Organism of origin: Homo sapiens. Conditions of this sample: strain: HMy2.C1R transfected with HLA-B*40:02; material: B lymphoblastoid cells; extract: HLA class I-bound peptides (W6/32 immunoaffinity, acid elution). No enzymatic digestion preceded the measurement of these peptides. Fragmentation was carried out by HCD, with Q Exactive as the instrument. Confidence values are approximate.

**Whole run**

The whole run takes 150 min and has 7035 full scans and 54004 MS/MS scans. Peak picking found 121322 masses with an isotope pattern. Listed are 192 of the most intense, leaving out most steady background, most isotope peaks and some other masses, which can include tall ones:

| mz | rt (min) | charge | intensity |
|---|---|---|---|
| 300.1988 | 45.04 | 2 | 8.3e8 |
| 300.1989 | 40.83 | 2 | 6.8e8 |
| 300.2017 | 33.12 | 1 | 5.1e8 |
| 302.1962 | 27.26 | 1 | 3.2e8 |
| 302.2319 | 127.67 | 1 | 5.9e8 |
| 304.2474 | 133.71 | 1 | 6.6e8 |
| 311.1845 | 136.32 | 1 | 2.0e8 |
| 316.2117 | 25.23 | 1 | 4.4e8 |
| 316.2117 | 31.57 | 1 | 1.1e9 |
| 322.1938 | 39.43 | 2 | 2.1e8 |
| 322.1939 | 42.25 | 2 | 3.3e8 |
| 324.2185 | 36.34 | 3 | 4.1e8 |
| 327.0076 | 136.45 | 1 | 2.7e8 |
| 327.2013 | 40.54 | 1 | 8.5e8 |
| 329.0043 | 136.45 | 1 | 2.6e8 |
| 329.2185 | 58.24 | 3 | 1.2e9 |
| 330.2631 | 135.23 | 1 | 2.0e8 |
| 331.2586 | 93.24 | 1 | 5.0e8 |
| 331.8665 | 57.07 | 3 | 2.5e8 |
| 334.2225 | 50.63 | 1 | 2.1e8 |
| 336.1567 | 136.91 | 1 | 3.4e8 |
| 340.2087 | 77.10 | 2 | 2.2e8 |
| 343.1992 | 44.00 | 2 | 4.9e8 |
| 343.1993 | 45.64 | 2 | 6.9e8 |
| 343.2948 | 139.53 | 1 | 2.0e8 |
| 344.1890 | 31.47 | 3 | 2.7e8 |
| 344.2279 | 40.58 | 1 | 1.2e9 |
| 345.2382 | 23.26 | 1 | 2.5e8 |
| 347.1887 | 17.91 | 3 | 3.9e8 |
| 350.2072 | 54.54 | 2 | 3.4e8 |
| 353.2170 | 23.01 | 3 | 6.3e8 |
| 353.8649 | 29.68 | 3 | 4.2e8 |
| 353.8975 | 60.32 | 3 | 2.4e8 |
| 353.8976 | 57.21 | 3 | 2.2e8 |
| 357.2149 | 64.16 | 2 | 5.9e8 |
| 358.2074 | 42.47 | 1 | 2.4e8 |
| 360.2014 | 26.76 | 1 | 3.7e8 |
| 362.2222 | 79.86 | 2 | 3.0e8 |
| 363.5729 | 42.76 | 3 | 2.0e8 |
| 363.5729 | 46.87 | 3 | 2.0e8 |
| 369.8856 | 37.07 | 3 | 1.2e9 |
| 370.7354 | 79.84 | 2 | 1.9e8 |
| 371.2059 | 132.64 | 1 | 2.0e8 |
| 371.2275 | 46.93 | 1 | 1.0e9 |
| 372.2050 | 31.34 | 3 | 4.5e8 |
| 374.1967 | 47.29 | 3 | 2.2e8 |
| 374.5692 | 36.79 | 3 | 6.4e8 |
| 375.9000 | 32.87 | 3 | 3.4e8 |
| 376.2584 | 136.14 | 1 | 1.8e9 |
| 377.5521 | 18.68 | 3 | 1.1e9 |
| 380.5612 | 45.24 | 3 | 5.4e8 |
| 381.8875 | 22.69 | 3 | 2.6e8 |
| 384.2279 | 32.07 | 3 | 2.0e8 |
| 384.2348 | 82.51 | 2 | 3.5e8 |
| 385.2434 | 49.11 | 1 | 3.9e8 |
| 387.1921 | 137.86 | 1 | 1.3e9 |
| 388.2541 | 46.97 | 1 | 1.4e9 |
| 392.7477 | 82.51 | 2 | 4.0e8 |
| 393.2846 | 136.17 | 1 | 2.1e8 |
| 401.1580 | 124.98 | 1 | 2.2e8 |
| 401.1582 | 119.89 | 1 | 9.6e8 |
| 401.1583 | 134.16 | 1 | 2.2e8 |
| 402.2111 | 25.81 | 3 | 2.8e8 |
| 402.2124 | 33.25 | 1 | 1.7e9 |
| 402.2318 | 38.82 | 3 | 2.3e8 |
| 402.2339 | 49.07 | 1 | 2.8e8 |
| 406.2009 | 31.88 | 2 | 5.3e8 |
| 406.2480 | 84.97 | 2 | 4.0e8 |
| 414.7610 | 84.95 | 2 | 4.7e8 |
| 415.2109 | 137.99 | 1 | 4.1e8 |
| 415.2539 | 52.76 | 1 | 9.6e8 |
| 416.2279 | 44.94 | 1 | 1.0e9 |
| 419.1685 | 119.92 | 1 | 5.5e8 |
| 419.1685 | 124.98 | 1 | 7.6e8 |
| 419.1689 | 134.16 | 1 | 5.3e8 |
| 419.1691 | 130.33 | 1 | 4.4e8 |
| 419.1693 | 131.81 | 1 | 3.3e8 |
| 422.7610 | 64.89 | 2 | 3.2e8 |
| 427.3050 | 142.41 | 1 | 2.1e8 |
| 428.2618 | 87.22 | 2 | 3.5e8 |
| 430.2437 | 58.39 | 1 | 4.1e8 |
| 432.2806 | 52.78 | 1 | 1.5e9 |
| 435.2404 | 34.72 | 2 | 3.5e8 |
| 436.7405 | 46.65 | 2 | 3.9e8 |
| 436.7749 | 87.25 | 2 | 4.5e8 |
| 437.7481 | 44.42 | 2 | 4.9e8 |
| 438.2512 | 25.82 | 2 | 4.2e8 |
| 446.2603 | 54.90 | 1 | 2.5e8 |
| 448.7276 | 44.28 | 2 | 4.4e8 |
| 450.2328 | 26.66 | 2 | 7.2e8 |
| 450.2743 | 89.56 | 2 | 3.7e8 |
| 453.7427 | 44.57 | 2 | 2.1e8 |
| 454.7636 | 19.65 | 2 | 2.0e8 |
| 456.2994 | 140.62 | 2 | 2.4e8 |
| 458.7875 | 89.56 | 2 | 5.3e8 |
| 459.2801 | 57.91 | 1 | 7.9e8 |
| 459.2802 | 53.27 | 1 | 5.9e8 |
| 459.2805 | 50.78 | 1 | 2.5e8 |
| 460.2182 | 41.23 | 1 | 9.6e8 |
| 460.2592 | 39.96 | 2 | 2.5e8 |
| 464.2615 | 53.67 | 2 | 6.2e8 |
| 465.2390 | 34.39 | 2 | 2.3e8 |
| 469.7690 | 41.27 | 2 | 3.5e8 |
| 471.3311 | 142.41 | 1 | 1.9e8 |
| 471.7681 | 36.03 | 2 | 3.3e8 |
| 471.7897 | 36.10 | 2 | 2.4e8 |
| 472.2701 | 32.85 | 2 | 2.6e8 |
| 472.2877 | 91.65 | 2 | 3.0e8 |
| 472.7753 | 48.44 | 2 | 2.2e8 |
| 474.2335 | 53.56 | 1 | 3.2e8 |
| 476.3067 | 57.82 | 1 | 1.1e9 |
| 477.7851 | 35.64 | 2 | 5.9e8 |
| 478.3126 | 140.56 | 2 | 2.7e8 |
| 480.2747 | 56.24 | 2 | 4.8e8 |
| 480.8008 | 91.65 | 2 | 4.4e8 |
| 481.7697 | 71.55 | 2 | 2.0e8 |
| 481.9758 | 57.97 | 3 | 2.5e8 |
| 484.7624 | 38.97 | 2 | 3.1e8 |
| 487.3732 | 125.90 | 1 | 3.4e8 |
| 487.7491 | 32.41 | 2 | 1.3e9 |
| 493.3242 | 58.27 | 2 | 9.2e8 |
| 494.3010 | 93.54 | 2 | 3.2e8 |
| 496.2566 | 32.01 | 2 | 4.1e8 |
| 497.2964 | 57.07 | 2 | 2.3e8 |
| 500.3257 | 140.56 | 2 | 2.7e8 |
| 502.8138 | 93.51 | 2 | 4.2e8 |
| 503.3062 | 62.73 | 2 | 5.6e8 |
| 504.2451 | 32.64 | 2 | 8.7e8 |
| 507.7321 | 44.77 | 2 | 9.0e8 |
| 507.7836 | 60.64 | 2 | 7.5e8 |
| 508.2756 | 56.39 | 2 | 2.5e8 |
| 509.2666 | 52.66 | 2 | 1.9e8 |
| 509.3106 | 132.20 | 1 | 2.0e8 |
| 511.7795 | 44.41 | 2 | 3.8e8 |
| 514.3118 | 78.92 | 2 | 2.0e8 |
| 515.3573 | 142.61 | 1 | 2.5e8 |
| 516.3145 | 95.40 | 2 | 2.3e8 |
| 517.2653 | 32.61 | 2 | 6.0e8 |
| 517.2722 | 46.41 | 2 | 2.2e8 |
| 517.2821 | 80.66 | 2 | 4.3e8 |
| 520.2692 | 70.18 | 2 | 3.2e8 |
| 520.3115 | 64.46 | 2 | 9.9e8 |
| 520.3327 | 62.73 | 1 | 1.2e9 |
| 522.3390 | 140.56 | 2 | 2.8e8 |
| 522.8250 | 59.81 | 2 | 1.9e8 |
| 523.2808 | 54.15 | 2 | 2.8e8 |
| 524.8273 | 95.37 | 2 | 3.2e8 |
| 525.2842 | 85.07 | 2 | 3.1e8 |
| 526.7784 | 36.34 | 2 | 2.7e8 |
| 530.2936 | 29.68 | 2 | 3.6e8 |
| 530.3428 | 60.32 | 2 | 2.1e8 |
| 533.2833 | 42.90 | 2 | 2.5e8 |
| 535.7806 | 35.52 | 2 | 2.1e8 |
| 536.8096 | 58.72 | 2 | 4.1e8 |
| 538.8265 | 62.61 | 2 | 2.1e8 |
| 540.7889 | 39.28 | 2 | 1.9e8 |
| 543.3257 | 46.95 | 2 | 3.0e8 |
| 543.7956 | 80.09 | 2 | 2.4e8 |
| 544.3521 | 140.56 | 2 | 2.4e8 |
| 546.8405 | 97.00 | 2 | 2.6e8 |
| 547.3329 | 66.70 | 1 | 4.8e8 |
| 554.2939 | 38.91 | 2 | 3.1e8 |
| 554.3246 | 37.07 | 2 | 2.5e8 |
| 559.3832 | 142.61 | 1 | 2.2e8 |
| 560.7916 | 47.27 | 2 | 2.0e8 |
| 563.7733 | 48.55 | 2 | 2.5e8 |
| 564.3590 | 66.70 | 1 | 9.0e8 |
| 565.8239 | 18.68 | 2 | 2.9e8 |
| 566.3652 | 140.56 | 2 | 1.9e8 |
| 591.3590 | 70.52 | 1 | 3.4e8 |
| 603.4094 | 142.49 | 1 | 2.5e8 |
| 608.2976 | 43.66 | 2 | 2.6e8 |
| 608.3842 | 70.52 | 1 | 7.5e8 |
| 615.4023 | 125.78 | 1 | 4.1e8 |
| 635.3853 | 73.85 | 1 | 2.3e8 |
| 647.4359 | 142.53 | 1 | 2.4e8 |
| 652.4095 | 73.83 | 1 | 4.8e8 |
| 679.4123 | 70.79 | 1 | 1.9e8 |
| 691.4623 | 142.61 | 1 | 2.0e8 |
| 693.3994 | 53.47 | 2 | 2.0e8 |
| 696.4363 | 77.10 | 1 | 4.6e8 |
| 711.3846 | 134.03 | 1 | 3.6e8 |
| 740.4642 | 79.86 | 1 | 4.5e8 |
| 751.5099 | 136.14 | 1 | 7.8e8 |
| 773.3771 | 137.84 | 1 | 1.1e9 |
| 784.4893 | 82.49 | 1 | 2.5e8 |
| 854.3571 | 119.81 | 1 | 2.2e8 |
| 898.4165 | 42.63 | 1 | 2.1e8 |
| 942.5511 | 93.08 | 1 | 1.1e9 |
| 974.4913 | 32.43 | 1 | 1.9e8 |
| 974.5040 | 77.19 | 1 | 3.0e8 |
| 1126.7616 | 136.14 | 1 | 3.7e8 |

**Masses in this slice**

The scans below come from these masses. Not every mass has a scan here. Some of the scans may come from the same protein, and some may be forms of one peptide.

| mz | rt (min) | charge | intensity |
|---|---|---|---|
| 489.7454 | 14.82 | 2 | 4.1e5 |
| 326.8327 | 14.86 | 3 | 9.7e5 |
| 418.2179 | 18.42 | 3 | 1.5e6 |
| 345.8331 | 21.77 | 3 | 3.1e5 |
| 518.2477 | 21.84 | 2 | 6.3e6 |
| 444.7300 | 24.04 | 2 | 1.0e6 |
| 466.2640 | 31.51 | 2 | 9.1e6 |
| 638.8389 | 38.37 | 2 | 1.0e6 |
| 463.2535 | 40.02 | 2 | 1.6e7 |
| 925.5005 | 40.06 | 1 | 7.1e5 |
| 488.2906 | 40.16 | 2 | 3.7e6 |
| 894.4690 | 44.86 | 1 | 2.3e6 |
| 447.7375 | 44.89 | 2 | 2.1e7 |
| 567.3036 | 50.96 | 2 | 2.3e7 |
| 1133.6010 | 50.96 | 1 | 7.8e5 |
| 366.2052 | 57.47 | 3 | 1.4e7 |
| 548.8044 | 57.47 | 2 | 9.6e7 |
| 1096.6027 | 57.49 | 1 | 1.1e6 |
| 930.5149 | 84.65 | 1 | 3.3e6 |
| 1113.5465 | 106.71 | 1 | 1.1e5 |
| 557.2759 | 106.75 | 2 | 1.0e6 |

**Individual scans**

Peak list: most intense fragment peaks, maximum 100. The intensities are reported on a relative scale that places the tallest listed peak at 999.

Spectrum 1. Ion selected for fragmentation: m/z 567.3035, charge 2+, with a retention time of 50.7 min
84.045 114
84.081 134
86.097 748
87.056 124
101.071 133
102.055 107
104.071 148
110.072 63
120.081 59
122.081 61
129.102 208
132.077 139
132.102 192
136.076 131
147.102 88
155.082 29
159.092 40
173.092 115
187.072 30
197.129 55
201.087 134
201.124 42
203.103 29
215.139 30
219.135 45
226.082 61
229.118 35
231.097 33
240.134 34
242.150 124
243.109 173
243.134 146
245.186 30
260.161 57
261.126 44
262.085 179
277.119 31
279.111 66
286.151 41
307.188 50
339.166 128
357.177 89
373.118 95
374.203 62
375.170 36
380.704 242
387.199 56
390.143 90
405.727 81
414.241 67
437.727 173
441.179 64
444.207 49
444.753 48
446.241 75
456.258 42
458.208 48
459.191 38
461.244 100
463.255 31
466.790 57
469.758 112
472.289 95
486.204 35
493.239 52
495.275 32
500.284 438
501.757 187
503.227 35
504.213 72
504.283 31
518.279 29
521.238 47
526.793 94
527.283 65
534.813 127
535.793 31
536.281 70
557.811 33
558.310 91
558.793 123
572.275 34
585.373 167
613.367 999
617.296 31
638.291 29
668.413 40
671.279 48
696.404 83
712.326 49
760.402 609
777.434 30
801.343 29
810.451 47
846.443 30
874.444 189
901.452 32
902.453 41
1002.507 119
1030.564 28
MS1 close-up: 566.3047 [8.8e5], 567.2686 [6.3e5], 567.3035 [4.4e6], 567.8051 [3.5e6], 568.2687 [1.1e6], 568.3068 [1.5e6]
Peptide matches:
1. RETIIM(+15.99)NQI - very strong, 99%
From: Serine/threonine-protein phosphatase 2A 65 kDa regulatory subunit A beta isoform (PPP2R1B, P30154)
Labelled peaks:
- imm E-H2O, 84.045
- imm L/I, 86.097
- imm N, 87.056
- imm Q, 101.071
- imm E, 102.055
- y1+, 132.102
- internal TI-H2O, 197.129
- internal ET-CO, 203.103
- internal TI, 215.139
- internal ET, 231.097
- y2-H2O+, 242.150
- internal NQ, 243.109
- y2-NH3+, 243.134
- y2+, 260.161
- internal IM(+15.99), 261.126
- internal M(+15.99)N, 262.085
- b2+, 286.151
- b5++, 307.188
- y3-NH3+, 357.177
- y3+, 374.203
- internal IM(+15.99)N, 375.170
- b6++, 380.704
- b3+, 387.199
- internal M(+15.99)NQ, 390.143
- b7++, 437.727
- a4+, 472.289
- b8-NH3++, 493.239
- b4+, 500.284
- b8++, 501.757
- y4-H2O+, 503.227
- y4-NH3+, 504.213
- y4+, 521.238
- prec-NH3++, 558.793
- a5+, 585.373
- b5+, 613.367
- y5-NH3+, 617.296
- b6-CH4SO+, 696.404
- b6+, 760.402
- b7-CH4SO+, 810.451
- b7+, 874.444
- b8+, 1002.507

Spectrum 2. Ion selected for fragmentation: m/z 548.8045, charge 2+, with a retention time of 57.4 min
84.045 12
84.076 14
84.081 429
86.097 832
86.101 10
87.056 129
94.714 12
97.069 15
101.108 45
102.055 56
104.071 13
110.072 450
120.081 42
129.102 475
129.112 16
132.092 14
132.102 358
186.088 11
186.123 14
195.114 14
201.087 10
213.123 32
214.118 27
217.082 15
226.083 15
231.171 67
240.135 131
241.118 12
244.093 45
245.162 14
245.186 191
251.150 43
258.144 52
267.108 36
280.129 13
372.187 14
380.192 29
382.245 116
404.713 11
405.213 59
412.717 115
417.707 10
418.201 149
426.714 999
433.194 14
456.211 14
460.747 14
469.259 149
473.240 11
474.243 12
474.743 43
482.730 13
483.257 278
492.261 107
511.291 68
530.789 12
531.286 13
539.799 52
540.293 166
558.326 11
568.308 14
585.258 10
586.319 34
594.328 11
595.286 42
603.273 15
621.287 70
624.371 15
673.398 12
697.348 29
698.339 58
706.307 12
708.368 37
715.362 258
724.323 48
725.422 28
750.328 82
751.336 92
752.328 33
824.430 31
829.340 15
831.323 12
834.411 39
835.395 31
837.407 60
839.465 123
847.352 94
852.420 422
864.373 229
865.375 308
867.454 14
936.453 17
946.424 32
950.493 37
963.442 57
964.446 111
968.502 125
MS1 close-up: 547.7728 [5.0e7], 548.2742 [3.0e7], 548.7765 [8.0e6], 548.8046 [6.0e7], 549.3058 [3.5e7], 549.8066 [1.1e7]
Peptide matches:
1. KENTIEHLL - very strong, 99%
From: Serine/threonine-protein phosphatase 2A 65 kDa regulatory subunit A beta isoform (PPP2R1B, P30154)
Labelled peaks:
- imm E-H2O, 84.045
- imm K-NH3, 84.081
- imm L/I, 86.097
- imm N, 87.056
- a1+, 101.108
- imm E, 102.055
- imm H, 110.072
- y1+, 132.102
- internal EN-H2O, 226.083
- b2-H2O+, 240.135
- b2-NH3+, 241.118
- internal EN, 244.093
- y2+, 245.186
- internal HL, 251.150
- b2+, 258.144
- internal EH, 267.108
- b3+, 372.187
- internal IEH, 380.192
- y3+, 382.245
- b7-H2O++, 417.707
- b7-NH3++, 418.201
- b7++, 426.714
- b4-NH3+, 456.211
- b4+, 473.240
- b8-NH3++, 474.743
- b8++, 483.257
- y4+, 511.291
- prec-H2O++, 539.799
- prec-NH3++, 540.293
- a5+, 558.326
- b5-H2O+, 568.308
- b5+, 586.319
- y5+, 624.371
- b6-H2O+, 697.348
- b6-NH3+, 698.339
- b6+, 715.362
- y6+, 725.422
- a7+, 824.430
- b7-H2O+, 834.411
- b7-NH3+, 835.395
- y7+, 839.465
- b7+, 852.420
- y8-H2O+, 950.493
- y8+, 968.502
Probable second peptide in the scan: KEFSEENVL (2+), giving y2+ 231.171, b3+ 405.213, b5+ 621.287, b6+ 750.328, b7+ 864.373, b8+ 963.442

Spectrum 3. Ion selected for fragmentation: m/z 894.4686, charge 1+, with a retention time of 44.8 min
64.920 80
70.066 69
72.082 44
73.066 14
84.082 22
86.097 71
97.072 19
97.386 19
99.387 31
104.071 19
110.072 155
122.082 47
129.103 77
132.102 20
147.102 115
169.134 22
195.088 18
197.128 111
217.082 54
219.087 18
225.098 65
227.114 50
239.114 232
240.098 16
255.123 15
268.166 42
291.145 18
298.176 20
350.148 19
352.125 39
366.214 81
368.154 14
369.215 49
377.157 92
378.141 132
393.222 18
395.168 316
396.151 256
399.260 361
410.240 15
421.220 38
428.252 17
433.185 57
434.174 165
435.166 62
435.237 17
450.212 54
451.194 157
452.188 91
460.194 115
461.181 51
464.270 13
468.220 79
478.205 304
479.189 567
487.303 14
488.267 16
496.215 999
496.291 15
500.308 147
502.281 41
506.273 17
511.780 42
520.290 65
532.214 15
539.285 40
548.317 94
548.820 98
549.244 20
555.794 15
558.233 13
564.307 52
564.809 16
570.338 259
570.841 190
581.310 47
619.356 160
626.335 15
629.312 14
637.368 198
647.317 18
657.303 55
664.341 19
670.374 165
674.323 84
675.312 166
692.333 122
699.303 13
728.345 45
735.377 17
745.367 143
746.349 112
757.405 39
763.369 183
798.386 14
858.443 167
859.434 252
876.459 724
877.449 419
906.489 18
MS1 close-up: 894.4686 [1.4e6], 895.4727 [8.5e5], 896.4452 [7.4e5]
Peptide matches:
1. QEHTPVAL - very strong, 99%
From: Serine/threonine-protein phosphatase 2A 65 kDa regulatory subunit A beta isoform (PPP2R1B, P30154)
Labelled peaks:
- imm P, 70.066
- imm V, 72.082
- imm L/I, 86.097
- imm H, 110.072
- y1+, 132.102
- internal PV-CO, 169.134
- internal PV, 197.128
- internal HT, 239.114
- internal PVA, 268.166
- internal TPV, 298.176
- internal EHT-H2O, 350.148
- internal EHT, 368.154
- internal TPVA, 369.215
- b3+, 395.168
- y4+, 399.260
- internal HTPV, 435.237
- a4+, 468.220
- b4-H2O+, 478.205
- b4-NH3+, 479.189
- b4+, 496.215
- y5+, 500.308
- y6-H2O+, 619.356
- y6+, 637.368
- a6+, 664.341
- b6-H2O+, 674.323
- b6-NH3+, 675.312
- b6+, 692.333
- a7+, 735.377
- b7-H2O+, 745.367
- b7-NH3+, 746.349
- b7+, 763.369
- prec-H2O+, 876.459
- prec-NH3+, 877.449

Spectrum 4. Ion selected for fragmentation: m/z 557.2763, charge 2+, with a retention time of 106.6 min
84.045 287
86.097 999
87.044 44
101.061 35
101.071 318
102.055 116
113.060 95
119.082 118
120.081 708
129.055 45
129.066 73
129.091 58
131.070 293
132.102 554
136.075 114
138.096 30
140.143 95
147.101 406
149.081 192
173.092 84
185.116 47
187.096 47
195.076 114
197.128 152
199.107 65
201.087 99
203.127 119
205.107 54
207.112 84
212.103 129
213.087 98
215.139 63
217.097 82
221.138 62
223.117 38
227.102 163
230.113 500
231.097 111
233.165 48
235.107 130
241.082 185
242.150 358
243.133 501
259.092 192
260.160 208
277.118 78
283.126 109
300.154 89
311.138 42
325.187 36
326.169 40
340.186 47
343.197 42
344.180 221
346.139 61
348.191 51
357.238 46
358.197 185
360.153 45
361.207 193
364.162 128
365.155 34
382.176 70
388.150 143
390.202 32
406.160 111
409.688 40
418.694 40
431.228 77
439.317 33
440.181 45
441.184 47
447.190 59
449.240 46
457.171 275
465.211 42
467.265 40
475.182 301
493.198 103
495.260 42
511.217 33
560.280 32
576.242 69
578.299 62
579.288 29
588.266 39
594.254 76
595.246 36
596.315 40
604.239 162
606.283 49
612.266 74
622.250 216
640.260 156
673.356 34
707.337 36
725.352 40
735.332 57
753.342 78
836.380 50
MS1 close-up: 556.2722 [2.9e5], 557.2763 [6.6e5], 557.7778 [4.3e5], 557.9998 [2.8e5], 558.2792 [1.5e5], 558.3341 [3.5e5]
Peptide matches:
1. EEFSFITQL - very strong, 99%
From: Sphingomyelin phosphodiesterase 3 (SMPD3, Q9NY59)
Labelled peaks:
- imm E-H2O, 84.045
- imm L/I, 86.097
- imm Q, 101.071
- a1+, 102.055
- imm F, 120.081
- y1+, 132.102
- internal IT-H2O, 197.128
- internal FS-CO, 207.112
- internal TQ-H2O, 212.103
- internal IT, 215.139
- internal FS-H2O, 217.097
- internal TQ, 230.113
- a2+, 231.097
- internal FS, 235.107
- b2-H2O+, 241.082
- y2-H2O+, 242.150
- y2-NH3+, 243.133
- b2+, 259.092
- y2+, 260.160
- internal EF, 277.118
- y3-H2O+, 343.197
- y3-NH3+, 344.180
- internal SFI, 348.191
- y3+, 361.207
- internal FSF-H2O, 364.162
- internal FSF, 382.176
- b3-H2O+, 388.150
- b3+, 406.160
- internal SFIT, 449.240
- b4-H2O+, 475.182
- internal FSFI, 495.260
- internal EFSF, 511.217
- a5+, 612.266
- b5-H2O+, 622.250
- b5+, 640.260
- a6+, 725.352
- b6-H2O+, 735.332
- b6+, 753.342
- b7-H2O+, 836.380

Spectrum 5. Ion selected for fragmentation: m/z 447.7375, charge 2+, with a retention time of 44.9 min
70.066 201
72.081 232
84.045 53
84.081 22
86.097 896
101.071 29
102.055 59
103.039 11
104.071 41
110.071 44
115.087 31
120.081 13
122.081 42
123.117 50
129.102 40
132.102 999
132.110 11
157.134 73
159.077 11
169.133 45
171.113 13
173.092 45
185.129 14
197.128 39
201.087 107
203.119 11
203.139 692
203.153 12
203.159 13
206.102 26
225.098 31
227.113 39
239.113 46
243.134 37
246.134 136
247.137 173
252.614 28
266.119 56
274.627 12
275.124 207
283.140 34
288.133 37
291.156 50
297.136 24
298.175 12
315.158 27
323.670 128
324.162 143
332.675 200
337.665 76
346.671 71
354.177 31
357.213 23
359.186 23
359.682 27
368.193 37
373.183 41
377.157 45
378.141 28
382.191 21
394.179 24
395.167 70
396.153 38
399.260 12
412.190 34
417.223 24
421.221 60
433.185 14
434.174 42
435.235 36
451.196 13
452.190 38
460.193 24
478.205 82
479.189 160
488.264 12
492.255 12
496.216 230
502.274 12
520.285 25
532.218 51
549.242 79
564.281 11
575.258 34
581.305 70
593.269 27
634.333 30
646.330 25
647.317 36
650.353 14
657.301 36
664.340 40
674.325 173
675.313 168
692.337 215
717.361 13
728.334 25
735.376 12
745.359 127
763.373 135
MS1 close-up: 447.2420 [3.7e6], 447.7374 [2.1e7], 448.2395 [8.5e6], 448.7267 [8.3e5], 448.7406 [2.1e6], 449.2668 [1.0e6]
The same neutral mass as scan 3, at another charge and at about the same time. Shared peaks include scan 3's b3+, b4+, b6+, b7+, y1+ and y4+.
Peptide matches:
1. QEHTPVAL - very strong, 99%
From: Serine/threonine-protein phosphatase 2A 65 kDa regulatory subunit A beta isoform (PPP2R1B, P30154)
Labelled peaks:
- imm P, 70.066
- imm V, 72.081
- imm E-H2O, 84.045
- imm L/I, 86.097
- a1+, 101.071
- imm E, 102.055
- imm H, 110.071
- y1+, 132.102
- internal PV-CO, 169.133
- internal VA, 171.113
- y2-H2O+, 185.129
- internal PV, 197.128
- y2+, 203.139
- internal HT, 239.113
- b5-H2O++, 288.133
- b5++, 297.136
- internal TPV, 298.175
- b6-H2O++, 337.665
- b6++, 346.671
- b7-H2O++, 373.183
- b3-H2O+, 377.157
- b3-NH3+, 378.141
- b7++, 382.191
- b3+, 395.167
- y4+, 399.260
- internal HTPV, 435.235
- b4-H2O+, 478.205
- b4-NH3+, 479.189
- b4+, 496.216
- b5-H2O+, 575.258
- b5+, 593.269
- a6+, 664.340
- b6-H2O+, 674.325
- b6-NH3+, 675.313
- b6+, 692.337
- a7+, 735.376
- b7-H2O+, 745.359
- b7+, 763.373

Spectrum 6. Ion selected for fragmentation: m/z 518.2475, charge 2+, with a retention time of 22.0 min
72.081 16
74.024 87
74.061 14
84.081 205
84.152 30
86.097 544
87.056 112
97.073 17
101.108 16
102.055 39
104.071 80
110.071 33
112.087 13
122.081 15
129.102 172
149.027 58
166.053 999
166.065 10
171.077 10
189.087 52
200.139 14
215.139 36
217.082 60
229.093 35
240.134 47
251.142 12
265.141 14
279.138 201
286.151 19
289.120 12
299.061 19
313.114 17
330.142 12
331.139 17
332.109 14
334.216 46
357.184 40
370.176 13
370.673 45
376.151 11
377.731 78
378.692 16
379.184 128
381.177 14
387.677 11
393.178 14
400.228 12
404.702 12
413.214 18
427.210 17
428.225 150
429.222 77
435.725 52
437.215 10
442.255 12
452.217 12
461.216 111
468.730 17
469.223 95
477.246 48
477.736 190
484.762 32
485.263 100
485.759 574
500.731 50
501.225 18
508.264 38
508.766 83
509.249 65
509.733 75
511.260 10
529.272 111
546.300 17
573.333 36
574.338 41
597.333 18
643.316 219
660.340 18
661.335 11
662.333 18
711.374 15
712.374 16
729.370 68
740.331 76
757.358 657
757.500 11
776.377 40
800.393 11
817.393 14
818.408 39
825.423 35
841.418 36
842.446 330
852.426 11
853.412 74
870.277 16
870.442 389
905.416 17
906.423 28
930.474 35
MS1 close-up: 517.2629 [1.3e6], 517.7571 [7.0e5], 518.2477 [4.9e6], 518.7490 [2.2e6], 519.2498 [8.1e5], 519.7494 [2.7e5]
Peptide matches:
1. REAATNNLM(+15.99) - very strong, 99%
From: Serine/threonine-protein phosphatase 2A 65 kDa regulatory subunit A beta isoform (PPP2R1B, P30154)
Labelled peaks:
- imm T, 74.061
- imm L/I, 86.097
- imm N, 87.056
- imm E, 102.055
- imm R-NH3, 112.087
- y1+, 166.053
- y2-CH4SO+, 215.139
- internal NN, 229.093
- b5++, 265.141
- y2+, 279.138
- b2+, 286.151
- internal TNN, 330.142
- b3+, 357.184
- b7-H2O++, 370.176
- b7-NH3++, 370.673
- y3-NH3+, 376.151
- b7++, 379.184
- y3+, 393.178
- a4+, 400.228
- b8-NH3++, 427.210
- b4+, 428.225
- b8++, 435.725
- prec-NH3++, 509.733
- b5-H2O+, 511.260
- b5+, 529.272
- b6+, 643.316
- b7-NH3+, 740.331
- b7+, 757.358
- a8+, 842.446
- b8-H2O+, 852.426
- b8-NH3+, 853.412
- b8+, 870.442

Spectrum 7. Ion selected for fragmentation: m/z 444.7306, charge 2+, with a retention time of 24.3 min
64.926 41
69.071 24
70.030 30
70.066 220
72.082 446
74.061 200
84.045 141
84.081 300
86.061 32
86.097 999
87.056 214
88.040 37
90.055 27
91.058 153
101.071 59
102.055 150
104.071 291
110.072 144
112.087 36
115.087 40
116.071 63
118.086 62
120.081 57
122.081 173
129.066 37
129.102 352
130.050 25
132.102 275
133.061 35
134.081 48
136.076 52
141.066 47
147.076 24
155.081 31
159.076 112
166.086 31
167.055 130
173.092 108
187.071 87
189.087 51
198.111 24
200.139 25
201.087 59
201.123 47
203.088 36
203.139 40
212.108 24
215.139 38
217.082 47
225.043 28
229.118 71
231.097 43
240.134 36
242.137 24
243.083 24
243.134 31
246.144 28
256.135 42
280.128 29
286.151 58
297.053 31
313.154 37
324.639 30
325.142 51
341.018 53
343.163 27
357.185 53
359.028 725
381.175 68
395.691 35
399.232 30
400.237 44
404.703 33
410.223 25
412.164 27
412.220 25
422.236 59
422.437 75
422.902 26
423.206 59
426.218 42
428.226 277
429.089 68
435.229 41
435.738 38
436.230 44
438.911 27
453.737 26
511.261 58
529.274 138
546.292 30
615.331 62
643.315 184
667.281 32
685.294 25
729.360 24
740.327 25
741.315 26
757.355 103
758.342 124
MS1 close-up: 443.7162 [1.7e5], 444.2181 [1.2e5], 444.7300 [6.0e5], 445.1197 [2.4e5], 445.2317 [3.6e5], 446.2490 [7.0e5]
Against scan 6, this peptide measures about 147.03 Da lighter. Shared peaks include scan 6's b2+, b3+, b4+, b5+, b6+ and b7+. Moved by the same mass: that scan's y2+ to 132.102 (y1+ here), y3+ to 246.144 (y2+ here).
Peptide matches:
1. REAATNNL - very strong, 99%
From: Serine/threonine-protein phosphatase 2A 65 kDa regulatory subunit A beta isoform (PPP2R1B, P30154)
Labelled peaks:
- imm T, 74.061
- imm E-H2O, 84.045
- imm L/I, 86.097
- imm N, 87.056
- imm E, 102.055
- imm R-NH3, 112.087
- y1+, 132.102
- y2-NH3+, 229.118
- y2+, 246.144
- b5-H2O++, 256.135
- b2+, 286.151
- b6-H2O++, 313.154
- y3-NH3+, 343.163
- b3+, 357.185
- b4+, 428.226
- b5-H2O+, 511.261
- b5+, 529.274
- b6+, 643.315
- a7+, 729.360
- b7-NH3+, 740.327
- b7+, 757.355

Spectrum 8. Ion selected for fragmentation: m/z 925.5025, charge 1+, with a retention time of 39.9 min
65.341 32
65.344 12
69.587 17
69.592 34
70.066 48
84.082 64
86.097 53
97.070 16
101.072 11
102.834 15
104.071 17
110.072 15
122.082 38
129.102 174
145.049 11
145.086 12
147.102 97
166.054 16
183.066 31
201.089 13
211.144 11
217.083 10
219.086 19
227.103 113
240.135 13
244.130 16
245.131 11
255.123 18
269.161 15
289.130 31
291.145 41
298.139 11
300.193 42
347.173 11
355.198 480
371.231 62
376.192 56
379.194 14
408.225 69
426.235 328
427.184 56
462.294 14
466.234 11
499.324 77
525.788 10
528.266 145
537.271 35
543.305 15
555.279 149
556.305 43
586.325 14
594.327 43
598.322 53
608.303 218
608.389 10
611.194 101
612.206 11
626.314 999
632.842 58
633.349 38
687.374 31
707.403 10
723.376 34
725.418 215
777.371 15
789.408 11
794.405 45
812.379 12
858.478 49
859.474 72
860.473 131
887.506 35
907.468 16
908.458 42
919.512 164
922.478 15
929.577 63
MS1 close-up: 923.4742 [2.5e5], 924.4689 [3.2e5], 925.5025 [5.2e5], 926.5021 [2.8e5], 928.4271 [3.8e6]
Peptide matches:
1. AEPEKAPAL - very strong, 99%
From: Nischarin (NISCH, Q9Y2I1)
Labelled peaks:
- imm P, 70.066
- imm K-NH3, 84.082
- imm L/I, 86.097
- b2+, 201.089
- internal EP, 227.103
- internal APA, 240.135
- b3+, 298.139
- y3+, 300.193
- internal PEK, 355.198
- y4+, 371.231
- internal PEKA, 426.235
- b4+, 427.184
- y5+, 499.324
- b5-H2O+, 537.271
- b5+, 555.279
- internal PEKAPA, 594.327
- a6+, 598.322
- b6-H2O+, 608.303
- b6+, 626.314
- y7-H2O+, 707.403
- b7+, 723.376
- y7+, 725.418
- b8-NH3+, 777.371
- b8+, 794.405

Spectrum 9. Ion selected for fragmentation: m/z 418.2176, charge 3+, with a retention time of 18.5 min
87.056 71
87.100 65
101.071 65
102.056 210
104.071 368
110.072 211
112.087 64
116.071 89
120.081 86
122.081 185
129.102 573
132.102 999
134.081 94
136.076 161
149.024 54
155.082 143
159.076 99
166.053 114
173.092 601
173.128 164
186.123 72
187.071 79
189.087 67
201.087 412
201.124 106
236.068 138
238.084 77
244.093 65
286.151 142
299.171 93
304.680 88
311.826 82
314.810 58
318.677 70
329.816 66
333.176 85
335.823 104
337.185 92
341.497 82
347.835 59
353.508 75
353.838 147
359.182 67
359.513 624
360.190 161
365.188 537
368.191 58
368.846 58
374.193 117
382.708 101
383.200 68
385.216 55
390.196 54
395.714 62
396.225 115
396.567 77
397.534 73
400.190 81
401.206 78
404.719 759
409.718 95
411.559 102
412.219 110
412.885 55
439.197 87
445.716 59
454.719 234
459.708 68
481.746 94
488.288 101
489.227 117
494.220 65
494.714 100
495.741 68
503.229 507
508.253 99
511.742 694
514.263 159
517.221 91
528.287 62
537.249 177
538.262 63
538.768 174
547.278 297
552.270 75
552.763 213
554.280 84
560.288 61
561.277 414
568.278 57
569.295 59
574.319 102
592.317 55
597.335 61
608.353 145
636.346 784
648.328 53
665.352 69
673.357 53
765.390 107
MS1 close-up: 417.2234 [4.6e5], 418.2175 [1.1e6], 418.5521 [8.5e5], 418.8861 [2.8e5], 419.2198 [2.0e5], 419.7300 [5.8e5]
Peptide matches:
1. RENHKNENVL - very strong, 99%
From: DDB1- and CUL4-associated factor 17 (DCAF17, Q5H9S7)
Labelled peaks:
- imm N, 87.056
- imm E, 102.056
- imm H, 110.072
- imm R-NH3, 112.087
- y1+, 132.102
- b2+, 286.151
- b5++, 333.176
- b6++, 390.196
- b3+, 400.190
- prec-H2O+++, 412.219
- b7-H2O++, 445.716
- b7++, 454.719
- b8-NH3++, 503.229
- b8++, 511.742
- b4+, 537.249
- b9-H2O++, 552.270
- b9-NH3++, 552.763
- b9++, 561.277
- b5-NH3+, 648.328
- b5+, 665.352

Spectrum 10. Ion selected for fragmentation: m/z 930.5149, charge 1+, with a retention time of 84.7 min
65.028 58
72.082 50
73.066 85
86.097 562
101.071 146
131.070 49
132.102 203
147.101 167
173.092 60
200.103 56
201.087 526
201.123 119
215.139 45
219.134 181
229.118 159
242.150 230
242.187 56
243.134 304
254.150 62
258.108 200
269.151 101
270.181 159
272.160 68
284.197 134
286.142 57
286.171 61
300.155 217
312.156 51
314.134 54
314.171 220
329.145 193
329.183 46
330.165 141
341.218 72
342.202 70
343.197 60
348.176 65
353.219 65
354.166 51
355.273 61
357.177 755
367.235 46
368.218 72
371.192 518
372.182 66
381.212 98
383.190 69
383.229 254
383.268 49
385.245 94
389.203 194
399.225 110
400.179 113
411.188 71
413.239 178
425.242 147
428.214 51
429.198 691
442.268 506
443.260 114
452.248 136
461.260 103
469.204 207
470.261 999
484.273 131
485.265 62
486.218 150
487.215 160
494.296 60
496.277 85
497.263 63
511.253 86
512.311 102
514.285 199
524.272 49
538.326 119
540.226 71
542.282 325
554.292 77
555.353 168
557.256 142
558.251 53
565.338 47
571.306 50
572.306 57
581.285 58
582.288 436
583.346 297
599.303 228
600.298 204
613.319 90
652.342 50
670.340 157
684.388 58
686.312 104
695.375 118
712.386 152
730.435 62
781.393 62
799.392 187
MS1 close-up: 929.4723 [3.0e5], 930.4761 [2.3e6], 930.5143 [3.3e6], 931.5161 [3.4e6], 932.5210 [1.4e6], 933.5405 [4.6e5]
Peptide matches:
1. AEVGIIESI - strong, 85%
From: Structural maintenance of chromosomes protein 6 (SMC6, Q96SB8)
Labelled peaks:
- imm V, 72.082
- imm L/I, 86.097
- y1+, 132.102
- a2+, 173.092
- b2+, 201.087
- y2-H2O+, 201.123
- y2+, 219.134
- internal VGI, 270.181
- a3+, 272.160
- internal GII, 284.197
- b3+, 300.155
- a4+, 329.183
- y3-H2O+, 330.165
- y3+, 348.176
- b4+, 357.177
- internal VGII, 383.268
- internal EVGI, 399.225
- internal GIIE, 413.239
- a5+, 442.268
- b5-H2O+, 452.248
- y4+, 461.260
- b5+, 470.261
- a6+, 555.353
- b6-H2O+, 565.338
- b6+, 583.346
- a7+, 684.388
- b7+, 712.386
- y7+, 730.435

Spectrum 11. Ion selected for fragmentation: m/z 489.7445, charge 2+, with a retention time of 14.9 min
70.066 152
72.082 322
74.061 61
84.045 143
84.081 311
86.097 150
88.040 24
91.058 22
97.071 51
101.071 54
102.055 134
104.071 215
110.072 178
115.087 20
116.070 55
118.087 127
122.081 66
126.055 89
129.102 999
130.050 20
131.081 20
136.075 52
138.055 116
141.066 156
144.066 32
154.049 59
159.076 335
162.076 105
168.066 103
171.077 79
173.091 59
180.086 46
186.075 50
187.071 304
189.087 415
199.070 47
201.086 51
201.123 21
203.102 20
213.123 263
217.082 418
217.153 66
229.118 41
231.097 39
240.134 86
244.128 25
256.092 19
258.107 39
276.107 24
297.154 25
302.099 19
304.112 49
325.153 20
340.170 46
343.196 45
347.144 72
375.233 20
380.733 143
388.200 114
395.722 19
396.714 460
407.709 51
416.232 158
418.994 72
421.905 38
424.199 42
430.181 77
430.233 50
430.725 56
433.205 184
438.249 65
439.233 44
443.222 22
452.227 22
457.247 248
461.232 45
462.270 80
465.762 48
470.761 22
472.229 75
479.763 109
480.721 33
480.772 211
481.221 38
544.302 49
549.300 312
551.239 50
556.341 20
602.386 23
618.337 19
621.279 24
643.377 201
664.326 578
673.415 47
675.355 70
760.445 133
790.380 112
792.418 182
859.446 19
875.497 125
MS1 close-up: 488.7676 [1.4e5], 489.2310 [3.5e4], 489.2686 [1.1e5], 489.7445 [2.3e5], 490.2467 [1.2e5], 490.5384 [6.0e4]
Peptide matches:
1. GEKDSSSRL - very strong, 99%
From: AF4/FMR2 family member 3 (AFF3, P51826)
Labelled peaks:
- imm E-H2O, 84.045
- imm K-NH3, 84.081
- imm L/I, 86.097
- imm D, 88.040
- imm E, 102.055
- a2+, 159.076
- b2+, 187.071
- b3-H2O+, 297.154
- y3+, 375.233
- y7-NH3++, 388.200
- y7++, 396.714
- b8++, 424.199
- y8-H2O++, 452.227
- y8++, 461.232
- y4+, 462.270
- y5+, 549.300
- y6+, 664.326
- y7+, 792.418

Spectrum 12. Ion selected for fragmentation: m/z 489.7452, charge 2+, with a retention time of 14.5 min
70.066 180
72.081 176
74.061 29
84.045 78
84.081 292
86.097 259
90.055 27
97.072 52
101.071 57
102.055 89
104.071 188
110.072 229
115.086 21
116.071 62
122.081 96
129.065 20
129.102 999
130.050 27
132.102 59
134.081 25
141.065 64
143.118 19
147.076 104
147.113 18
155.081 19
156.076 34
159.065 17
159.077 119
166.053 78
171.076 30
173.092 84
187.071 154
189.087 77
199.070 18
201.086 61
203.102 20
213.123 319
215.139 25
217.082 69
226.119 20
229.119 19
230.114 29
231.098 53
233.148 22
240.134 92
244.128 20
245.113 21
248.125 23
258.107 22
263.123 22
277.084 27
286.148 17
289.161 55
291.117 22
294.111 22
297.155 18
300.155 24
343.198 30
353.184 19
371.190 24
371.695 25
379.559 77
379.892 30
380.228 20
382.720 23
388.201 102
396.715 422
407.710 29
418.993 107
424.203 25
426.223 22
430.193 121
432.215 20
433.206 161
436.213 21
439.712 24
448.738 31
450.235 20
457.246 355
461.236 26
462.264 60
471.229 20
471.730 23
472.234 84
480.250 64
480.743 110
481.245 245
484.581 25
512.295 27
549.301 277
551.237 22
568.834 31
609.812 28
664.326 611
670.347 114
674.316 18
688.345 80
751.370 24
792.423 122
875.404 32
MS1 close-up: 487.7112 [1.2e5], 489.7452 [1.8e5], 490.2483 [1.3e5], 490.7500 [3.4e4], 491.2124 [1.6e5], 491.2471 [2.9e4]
Same precursor as scan 11 and at about the same time. The peaks in common include scan 11's b2+, b8++, y4+, y5+, y6+, y7+, y7++ and y8++.
Peptide matches:
1. GEKDSSSRL - very strong, 99%
From: AF4/FMR2 family member 3 (AFF3, P51826)
Labelled peaks:
- imm E-H2O, 84.045
- imm K-NH3, 84.081
- imm L/I, 86.097
- imm E, 102.055
- y1+, 132.102
- a2+, 159.077
- b2+, 187.071
- b3-H2O+, 297.155
- y7-NH3++, 388.201
- y7++, 396.715
- b8++, 424.203
- b4+, 430.193
- y8++, 461.236
- y4+, 462.264
- prec-H2O++, 480.743
- y5+, 549.301
- y6+, 664.326
- y7+, 792.423

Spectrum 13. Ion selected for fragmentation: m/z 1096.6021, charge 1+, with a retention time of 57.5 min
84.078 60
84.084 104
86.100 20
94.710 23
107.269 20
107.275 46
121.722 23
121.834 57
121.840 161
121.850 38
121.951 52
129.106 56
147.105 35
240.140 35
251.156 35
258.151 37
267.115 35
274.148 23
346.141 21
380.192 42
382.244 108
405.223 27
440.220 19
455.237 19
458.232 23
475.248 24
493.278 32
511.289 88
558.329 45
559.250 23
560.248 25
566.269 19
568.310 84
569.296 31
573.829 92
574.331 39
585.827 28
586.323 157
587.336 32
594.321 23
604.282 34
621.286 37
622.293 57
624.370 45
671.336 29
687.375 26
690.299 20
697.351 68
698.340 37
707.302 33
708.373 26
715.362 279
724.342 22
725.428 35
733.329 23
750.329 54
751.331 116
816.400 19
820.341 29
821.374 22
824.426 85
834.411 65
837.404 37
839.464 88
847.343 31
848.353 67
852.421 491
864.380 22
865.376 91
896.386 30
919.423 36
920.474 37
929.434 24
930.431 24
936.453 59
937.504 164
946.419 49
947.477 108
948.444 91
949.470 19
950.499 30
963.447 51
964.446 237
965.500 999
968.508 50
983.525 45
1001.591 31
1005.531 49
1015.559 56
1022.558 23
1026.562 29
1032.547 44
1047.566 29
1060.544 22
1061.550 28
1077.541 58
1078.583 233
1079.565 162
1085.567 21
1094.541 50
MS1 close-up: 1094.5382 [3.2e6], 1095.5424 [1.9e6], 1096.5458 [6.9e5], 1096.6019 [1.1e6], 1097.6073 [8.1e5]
Same neutral mass as scan 2, at another charge and at about the same time. Shared peaks include that scan's b6+, b7+, y3+, y4+, y5+, y6+, y7+ and y8+.
Peptide matches:
1. KENTIEHLL - very strong, 99%
From: Serine/threonine-protein phosphatase 2A 65 kDa regulatory subunit A beta isoform (PPP2R1B, P30154)
Labelled peaks:
- internal IEH, 380.192
- y3+, 382.244
- y4-H2O+, 493.278
- y4+, 511.289
- a5+, 558.329
- b5-H2O+, 568.310
- b5-NH3+, 569.296
- b5+, 586.323
- y5+, 624.370
- b6-H2O+, 697.351
- b6-NH3+, 698.340
- b6+, 715.362
- y6+, 725.428
- a7+, 824.426
- b7-H2O+, 834.411
- y7+, 839.464
- b7+, 852.421
- y8-H2O+, 950.499
- b8+, 965.500
- y8+, 968.508
- prec-H2O+, 1078.583
- prec-NH3+, 1079.565

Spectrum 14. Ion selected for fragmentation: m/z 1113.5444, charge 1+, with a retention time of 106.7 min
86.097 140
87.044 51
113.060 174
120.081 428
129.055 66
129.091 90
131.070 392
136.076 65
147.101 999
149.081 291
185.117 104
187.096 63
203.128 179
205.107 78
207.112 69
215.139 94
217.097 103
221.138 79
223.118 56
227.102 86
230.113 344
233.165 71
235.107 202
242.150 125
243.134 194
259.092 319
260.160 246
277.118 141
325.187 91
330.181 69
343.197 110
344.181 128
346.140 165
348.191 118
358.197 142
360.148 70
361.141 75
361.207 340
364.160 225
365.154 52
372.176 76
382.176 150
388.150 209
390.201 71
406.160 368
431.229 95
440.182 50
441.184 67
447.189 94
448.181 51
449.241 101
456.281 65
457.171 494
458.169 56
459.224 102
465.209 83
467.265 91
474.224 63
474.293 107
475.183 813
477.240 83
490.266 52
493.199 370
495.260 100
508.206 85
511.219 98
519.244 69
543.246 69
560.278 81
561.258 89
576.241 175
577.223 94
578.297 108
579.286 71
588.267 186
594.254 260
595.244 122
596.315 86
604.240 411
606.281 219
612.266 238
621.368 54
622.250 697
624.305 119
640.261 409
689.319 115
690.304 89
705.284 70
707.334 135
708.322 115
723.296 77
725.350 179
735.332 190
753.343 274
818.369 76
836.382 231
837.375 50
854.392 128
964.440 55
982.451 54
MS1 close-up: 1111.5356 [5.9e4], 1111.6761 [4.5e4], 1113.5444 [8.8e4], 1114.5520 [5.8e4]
Same neutral mass as scan 4, at another charge and at about the same time. Recurring here: scan 4's b2+, b3+, b5+, b6+, y2+ and y3+.
Peptide matches:
1. EEFSFITQL - very strong, 99%
From: Sphingomyelin phosphodiesterase 3 (SMPD3, Q9NY59)
Labelled peaks:
- imm L/I, 86.097
- imm F, 120.081
- y2-H2O+, 242.150
- b2+, 259.092
- y2+, 260.160
- internal SFI-H2O, 330.181
- y3-H2O+, 343.197
- internal SFI, 348.191
- y3+, 361.207
- internal FSF, 382.176
- b3+, 406.160
- internal SFIT, 449.241
- y4-H2O+, 456.281
- y4+, 474.293
- b4-H2O+, 475.183
- internal FITQ, 490.266
- internal FSFI, 495.260
- internal EFSF, 511.219
- a5+, 612.266
- b5-H2O+, 622.250
- b5+, 640.261
- a6+, 725.350
- b6-H2O+, 735.332
- b6+, 753.343
- b7-H2O+, 836.382
- b7+, 854.392
- b8-H2O+, 964.440
- b8+, 982.451

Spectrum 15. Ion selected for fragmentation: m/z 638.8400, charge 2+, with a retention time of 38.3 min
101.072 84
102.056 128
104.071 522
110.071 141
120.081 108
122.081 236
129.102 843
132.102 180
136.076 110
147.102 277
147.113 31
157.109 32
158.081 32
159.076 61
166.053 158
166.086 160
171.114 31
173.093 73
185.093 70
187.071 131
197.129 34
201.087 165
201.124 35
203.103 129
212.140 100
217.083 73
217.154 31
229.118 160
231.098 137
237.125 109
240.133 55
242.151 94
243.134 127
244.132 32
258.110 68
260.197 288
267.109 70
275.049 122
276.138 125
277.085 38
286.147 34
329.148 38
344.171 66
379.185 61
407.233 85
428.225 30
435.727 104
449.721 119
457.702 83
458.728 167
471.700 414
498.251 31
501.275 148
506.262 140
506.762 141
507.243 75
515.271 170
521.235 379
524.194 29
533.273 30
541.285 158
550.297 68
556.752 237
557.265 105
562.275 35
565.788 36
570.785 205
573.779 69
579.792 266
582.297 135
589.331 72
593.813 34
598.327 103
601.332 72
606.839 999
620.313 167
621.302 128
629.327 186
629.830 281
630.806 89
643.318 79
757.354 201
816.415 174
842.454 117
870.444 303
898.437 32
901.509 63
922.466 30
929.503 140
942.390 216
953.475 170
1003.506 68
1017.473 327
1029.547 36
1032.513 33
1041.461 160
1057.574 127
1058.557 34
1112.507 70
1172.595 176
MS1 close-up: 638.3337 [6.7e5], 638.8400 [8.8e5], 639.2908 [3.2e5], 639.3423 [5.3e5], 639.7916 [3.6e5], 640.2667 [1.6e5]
Relative to scan 6, this peptide measures about 241.19 Da heavier. Shared peaks include scan 6's b2+, b4+, b6+, b7+, b7++, b8+ and b8++. Moved by the same mass: scan 6's y1+ to 407.233 (y3+ here).
Peptide matches:
1. REAATNNLM(+15.99)KL - strong, 90%
From: Serine/threonine-protein phosphatase 2A 65 kDa regulatory subunit A beta isoform (PPP2R1B, P30154)
Labelled peaks:
- imm E, 102.056
- y1+, 132.102
- y2+, 260.197
- b2+, 286.147
- b7++, 379.185
- y3+, 407.233
- b4+, 428.225
- b8++, 435.727
- prec-CH4SO++, 606.839
- prec-H2O++, 629.830
- b6+, 643.318
- b7+, 757.354
- a8+, 842.454
- b8+, 870.444
- b9-CH4SO+, 953.475
- b9+, 1017.473

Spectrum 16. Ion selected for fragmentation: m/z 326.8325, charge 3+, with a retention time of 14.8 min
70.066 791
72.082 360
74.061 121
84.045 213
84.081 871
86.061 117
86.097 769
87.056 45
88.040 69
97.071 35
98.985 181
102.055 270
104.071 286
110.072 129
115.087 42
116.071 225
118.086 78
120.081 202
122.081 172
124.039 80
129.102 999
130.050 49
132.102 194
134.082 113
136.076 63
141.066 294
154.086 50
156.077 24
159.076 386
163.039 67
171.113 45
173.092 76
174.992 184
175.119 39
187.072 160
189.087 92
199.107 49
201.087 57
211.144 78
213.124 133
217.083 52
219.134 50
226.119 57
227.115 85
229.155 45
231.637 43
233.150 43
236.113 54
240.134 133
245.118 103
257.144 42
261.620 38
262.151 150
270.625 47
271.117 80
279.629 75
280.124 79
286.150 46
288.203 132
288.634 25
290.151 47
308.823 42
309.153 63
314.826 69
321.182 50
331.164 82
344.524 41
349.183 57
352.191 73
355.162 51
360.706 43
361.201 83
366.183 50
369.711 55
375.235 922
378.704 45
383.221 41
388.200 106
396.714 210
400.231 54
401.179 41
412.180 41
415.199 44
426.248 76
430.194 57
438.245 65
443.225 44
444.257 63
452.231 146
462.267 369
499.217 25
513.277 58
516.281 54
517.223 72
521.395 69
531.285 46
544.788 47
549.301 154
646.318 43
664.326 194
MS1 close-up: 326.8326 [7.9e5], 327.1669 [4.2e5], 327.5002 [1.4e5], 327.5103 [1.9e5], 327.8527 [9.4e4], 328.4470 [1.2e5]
The same neutral mass as scan 12, in a different charge state and at about the same time. Recurring here: scan 12's b2+, b4+, y1+, y4+, y5+, y6+ and y7++.
Peptide matches:
1. GEKDSSSRL - very strong, 99%
From: AF4/FMR2 family member 3 (AFF3, P51826)
Labelled peaks:
- imm E-H2O, 84.045
- imm K-NH3, 84.081
- imm L/I, 86.097
- imm D, 88.040
- imm E, 102.055
- y1+, 132.102
- a2+, 159.076
- b2+, 187.072
- y4++, 231.637
- y2+, 288.203
- internal KDS, 331.164
- y3+, 375.235
- y7-NH3++, 388.200
- y7++, 396.714
- b4-H2O+, 412.180
- b8-H2O++, 415.199
- b4+, 430.194
- y4-H2O+, 444.257
- y8-H2O++, 452.231
- y4+, 462.267
- b5-H2O+, 499.217
- b5+, 517.223
- y5-H2O+, 531.285
- y5+, 549.301
- y6-H2O+, 646.318
- y6+, 664.326

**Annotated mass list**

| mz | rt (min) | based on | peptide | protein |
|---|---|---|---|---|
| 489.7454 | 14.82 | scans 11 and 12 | GEKDSSSRL | AFF3 |
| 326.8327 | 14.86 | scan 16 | GEKDSSSRL | AFF3 |
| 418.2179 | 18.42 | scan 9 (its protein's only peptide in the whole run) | RENHKNENVL | DCAF17 (rests on one peptide) |
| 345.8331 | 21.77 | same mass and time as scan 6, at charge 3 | REAATNNLM(+15.99) | PPP2R1B |
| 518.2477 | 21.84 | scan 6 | REAATNNLM(+15.99) | PPP2R1B |
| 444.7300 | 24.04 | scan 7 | REAATNNL | PPP2R1B |
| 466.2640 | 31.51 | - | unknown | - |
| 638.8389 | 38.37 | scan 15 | REAATNNLM(+15.99)KL | PPP2R1B |
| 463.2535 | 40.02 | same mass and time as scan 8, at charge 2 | AEPEKAPAL | NISCH |
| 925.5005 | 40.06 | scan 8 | AEPEKAPAL | NISCH |
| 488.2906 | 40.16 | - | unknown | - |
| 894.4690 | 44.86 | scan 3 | QEHTPVAL | PPP2R1B |
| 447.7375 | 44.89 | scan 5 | QEHTPVAL | PPP2R1B |
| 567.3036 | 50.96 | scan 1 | RETIIM(+15.99)NQI | PPP2R1B |
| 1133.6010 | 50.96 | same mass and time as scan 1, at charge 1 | RETIIM(+15.99)NQI | PPP2R1B |
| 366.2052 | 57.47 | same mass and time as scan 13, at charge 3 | KENTIEHLL | PPP2R1B |
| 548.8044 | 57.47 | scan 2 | KENTIEHLL | PPP2R1B |
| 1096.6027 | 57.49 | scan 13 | KENTIEHLL | PPP2R1B |
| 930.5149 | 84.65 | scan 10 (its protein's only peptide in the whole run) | AEVGIIESI | SMC6 (rests on one peptide) |
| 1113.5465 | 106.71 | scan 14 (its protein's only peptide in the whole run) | EEFSFITQL | SMPD3 (rests on one peptide) |
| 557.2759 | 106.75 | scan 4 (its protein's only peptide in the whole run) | EEFSFITQL | SMPD3 (rests on one peptide) |

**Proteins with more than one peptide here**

- Scans 1, 2, 3, 5, 6, 7, 13 and 15: 6 peptides of Serine/threonine-protein phosphatase 2A 65 kDa regulatory subunit A beta isoform (PPP2R1B, P30154). These scans cover residues 129-136, 330-338, 370-378 and 471-481 of its 601 residues.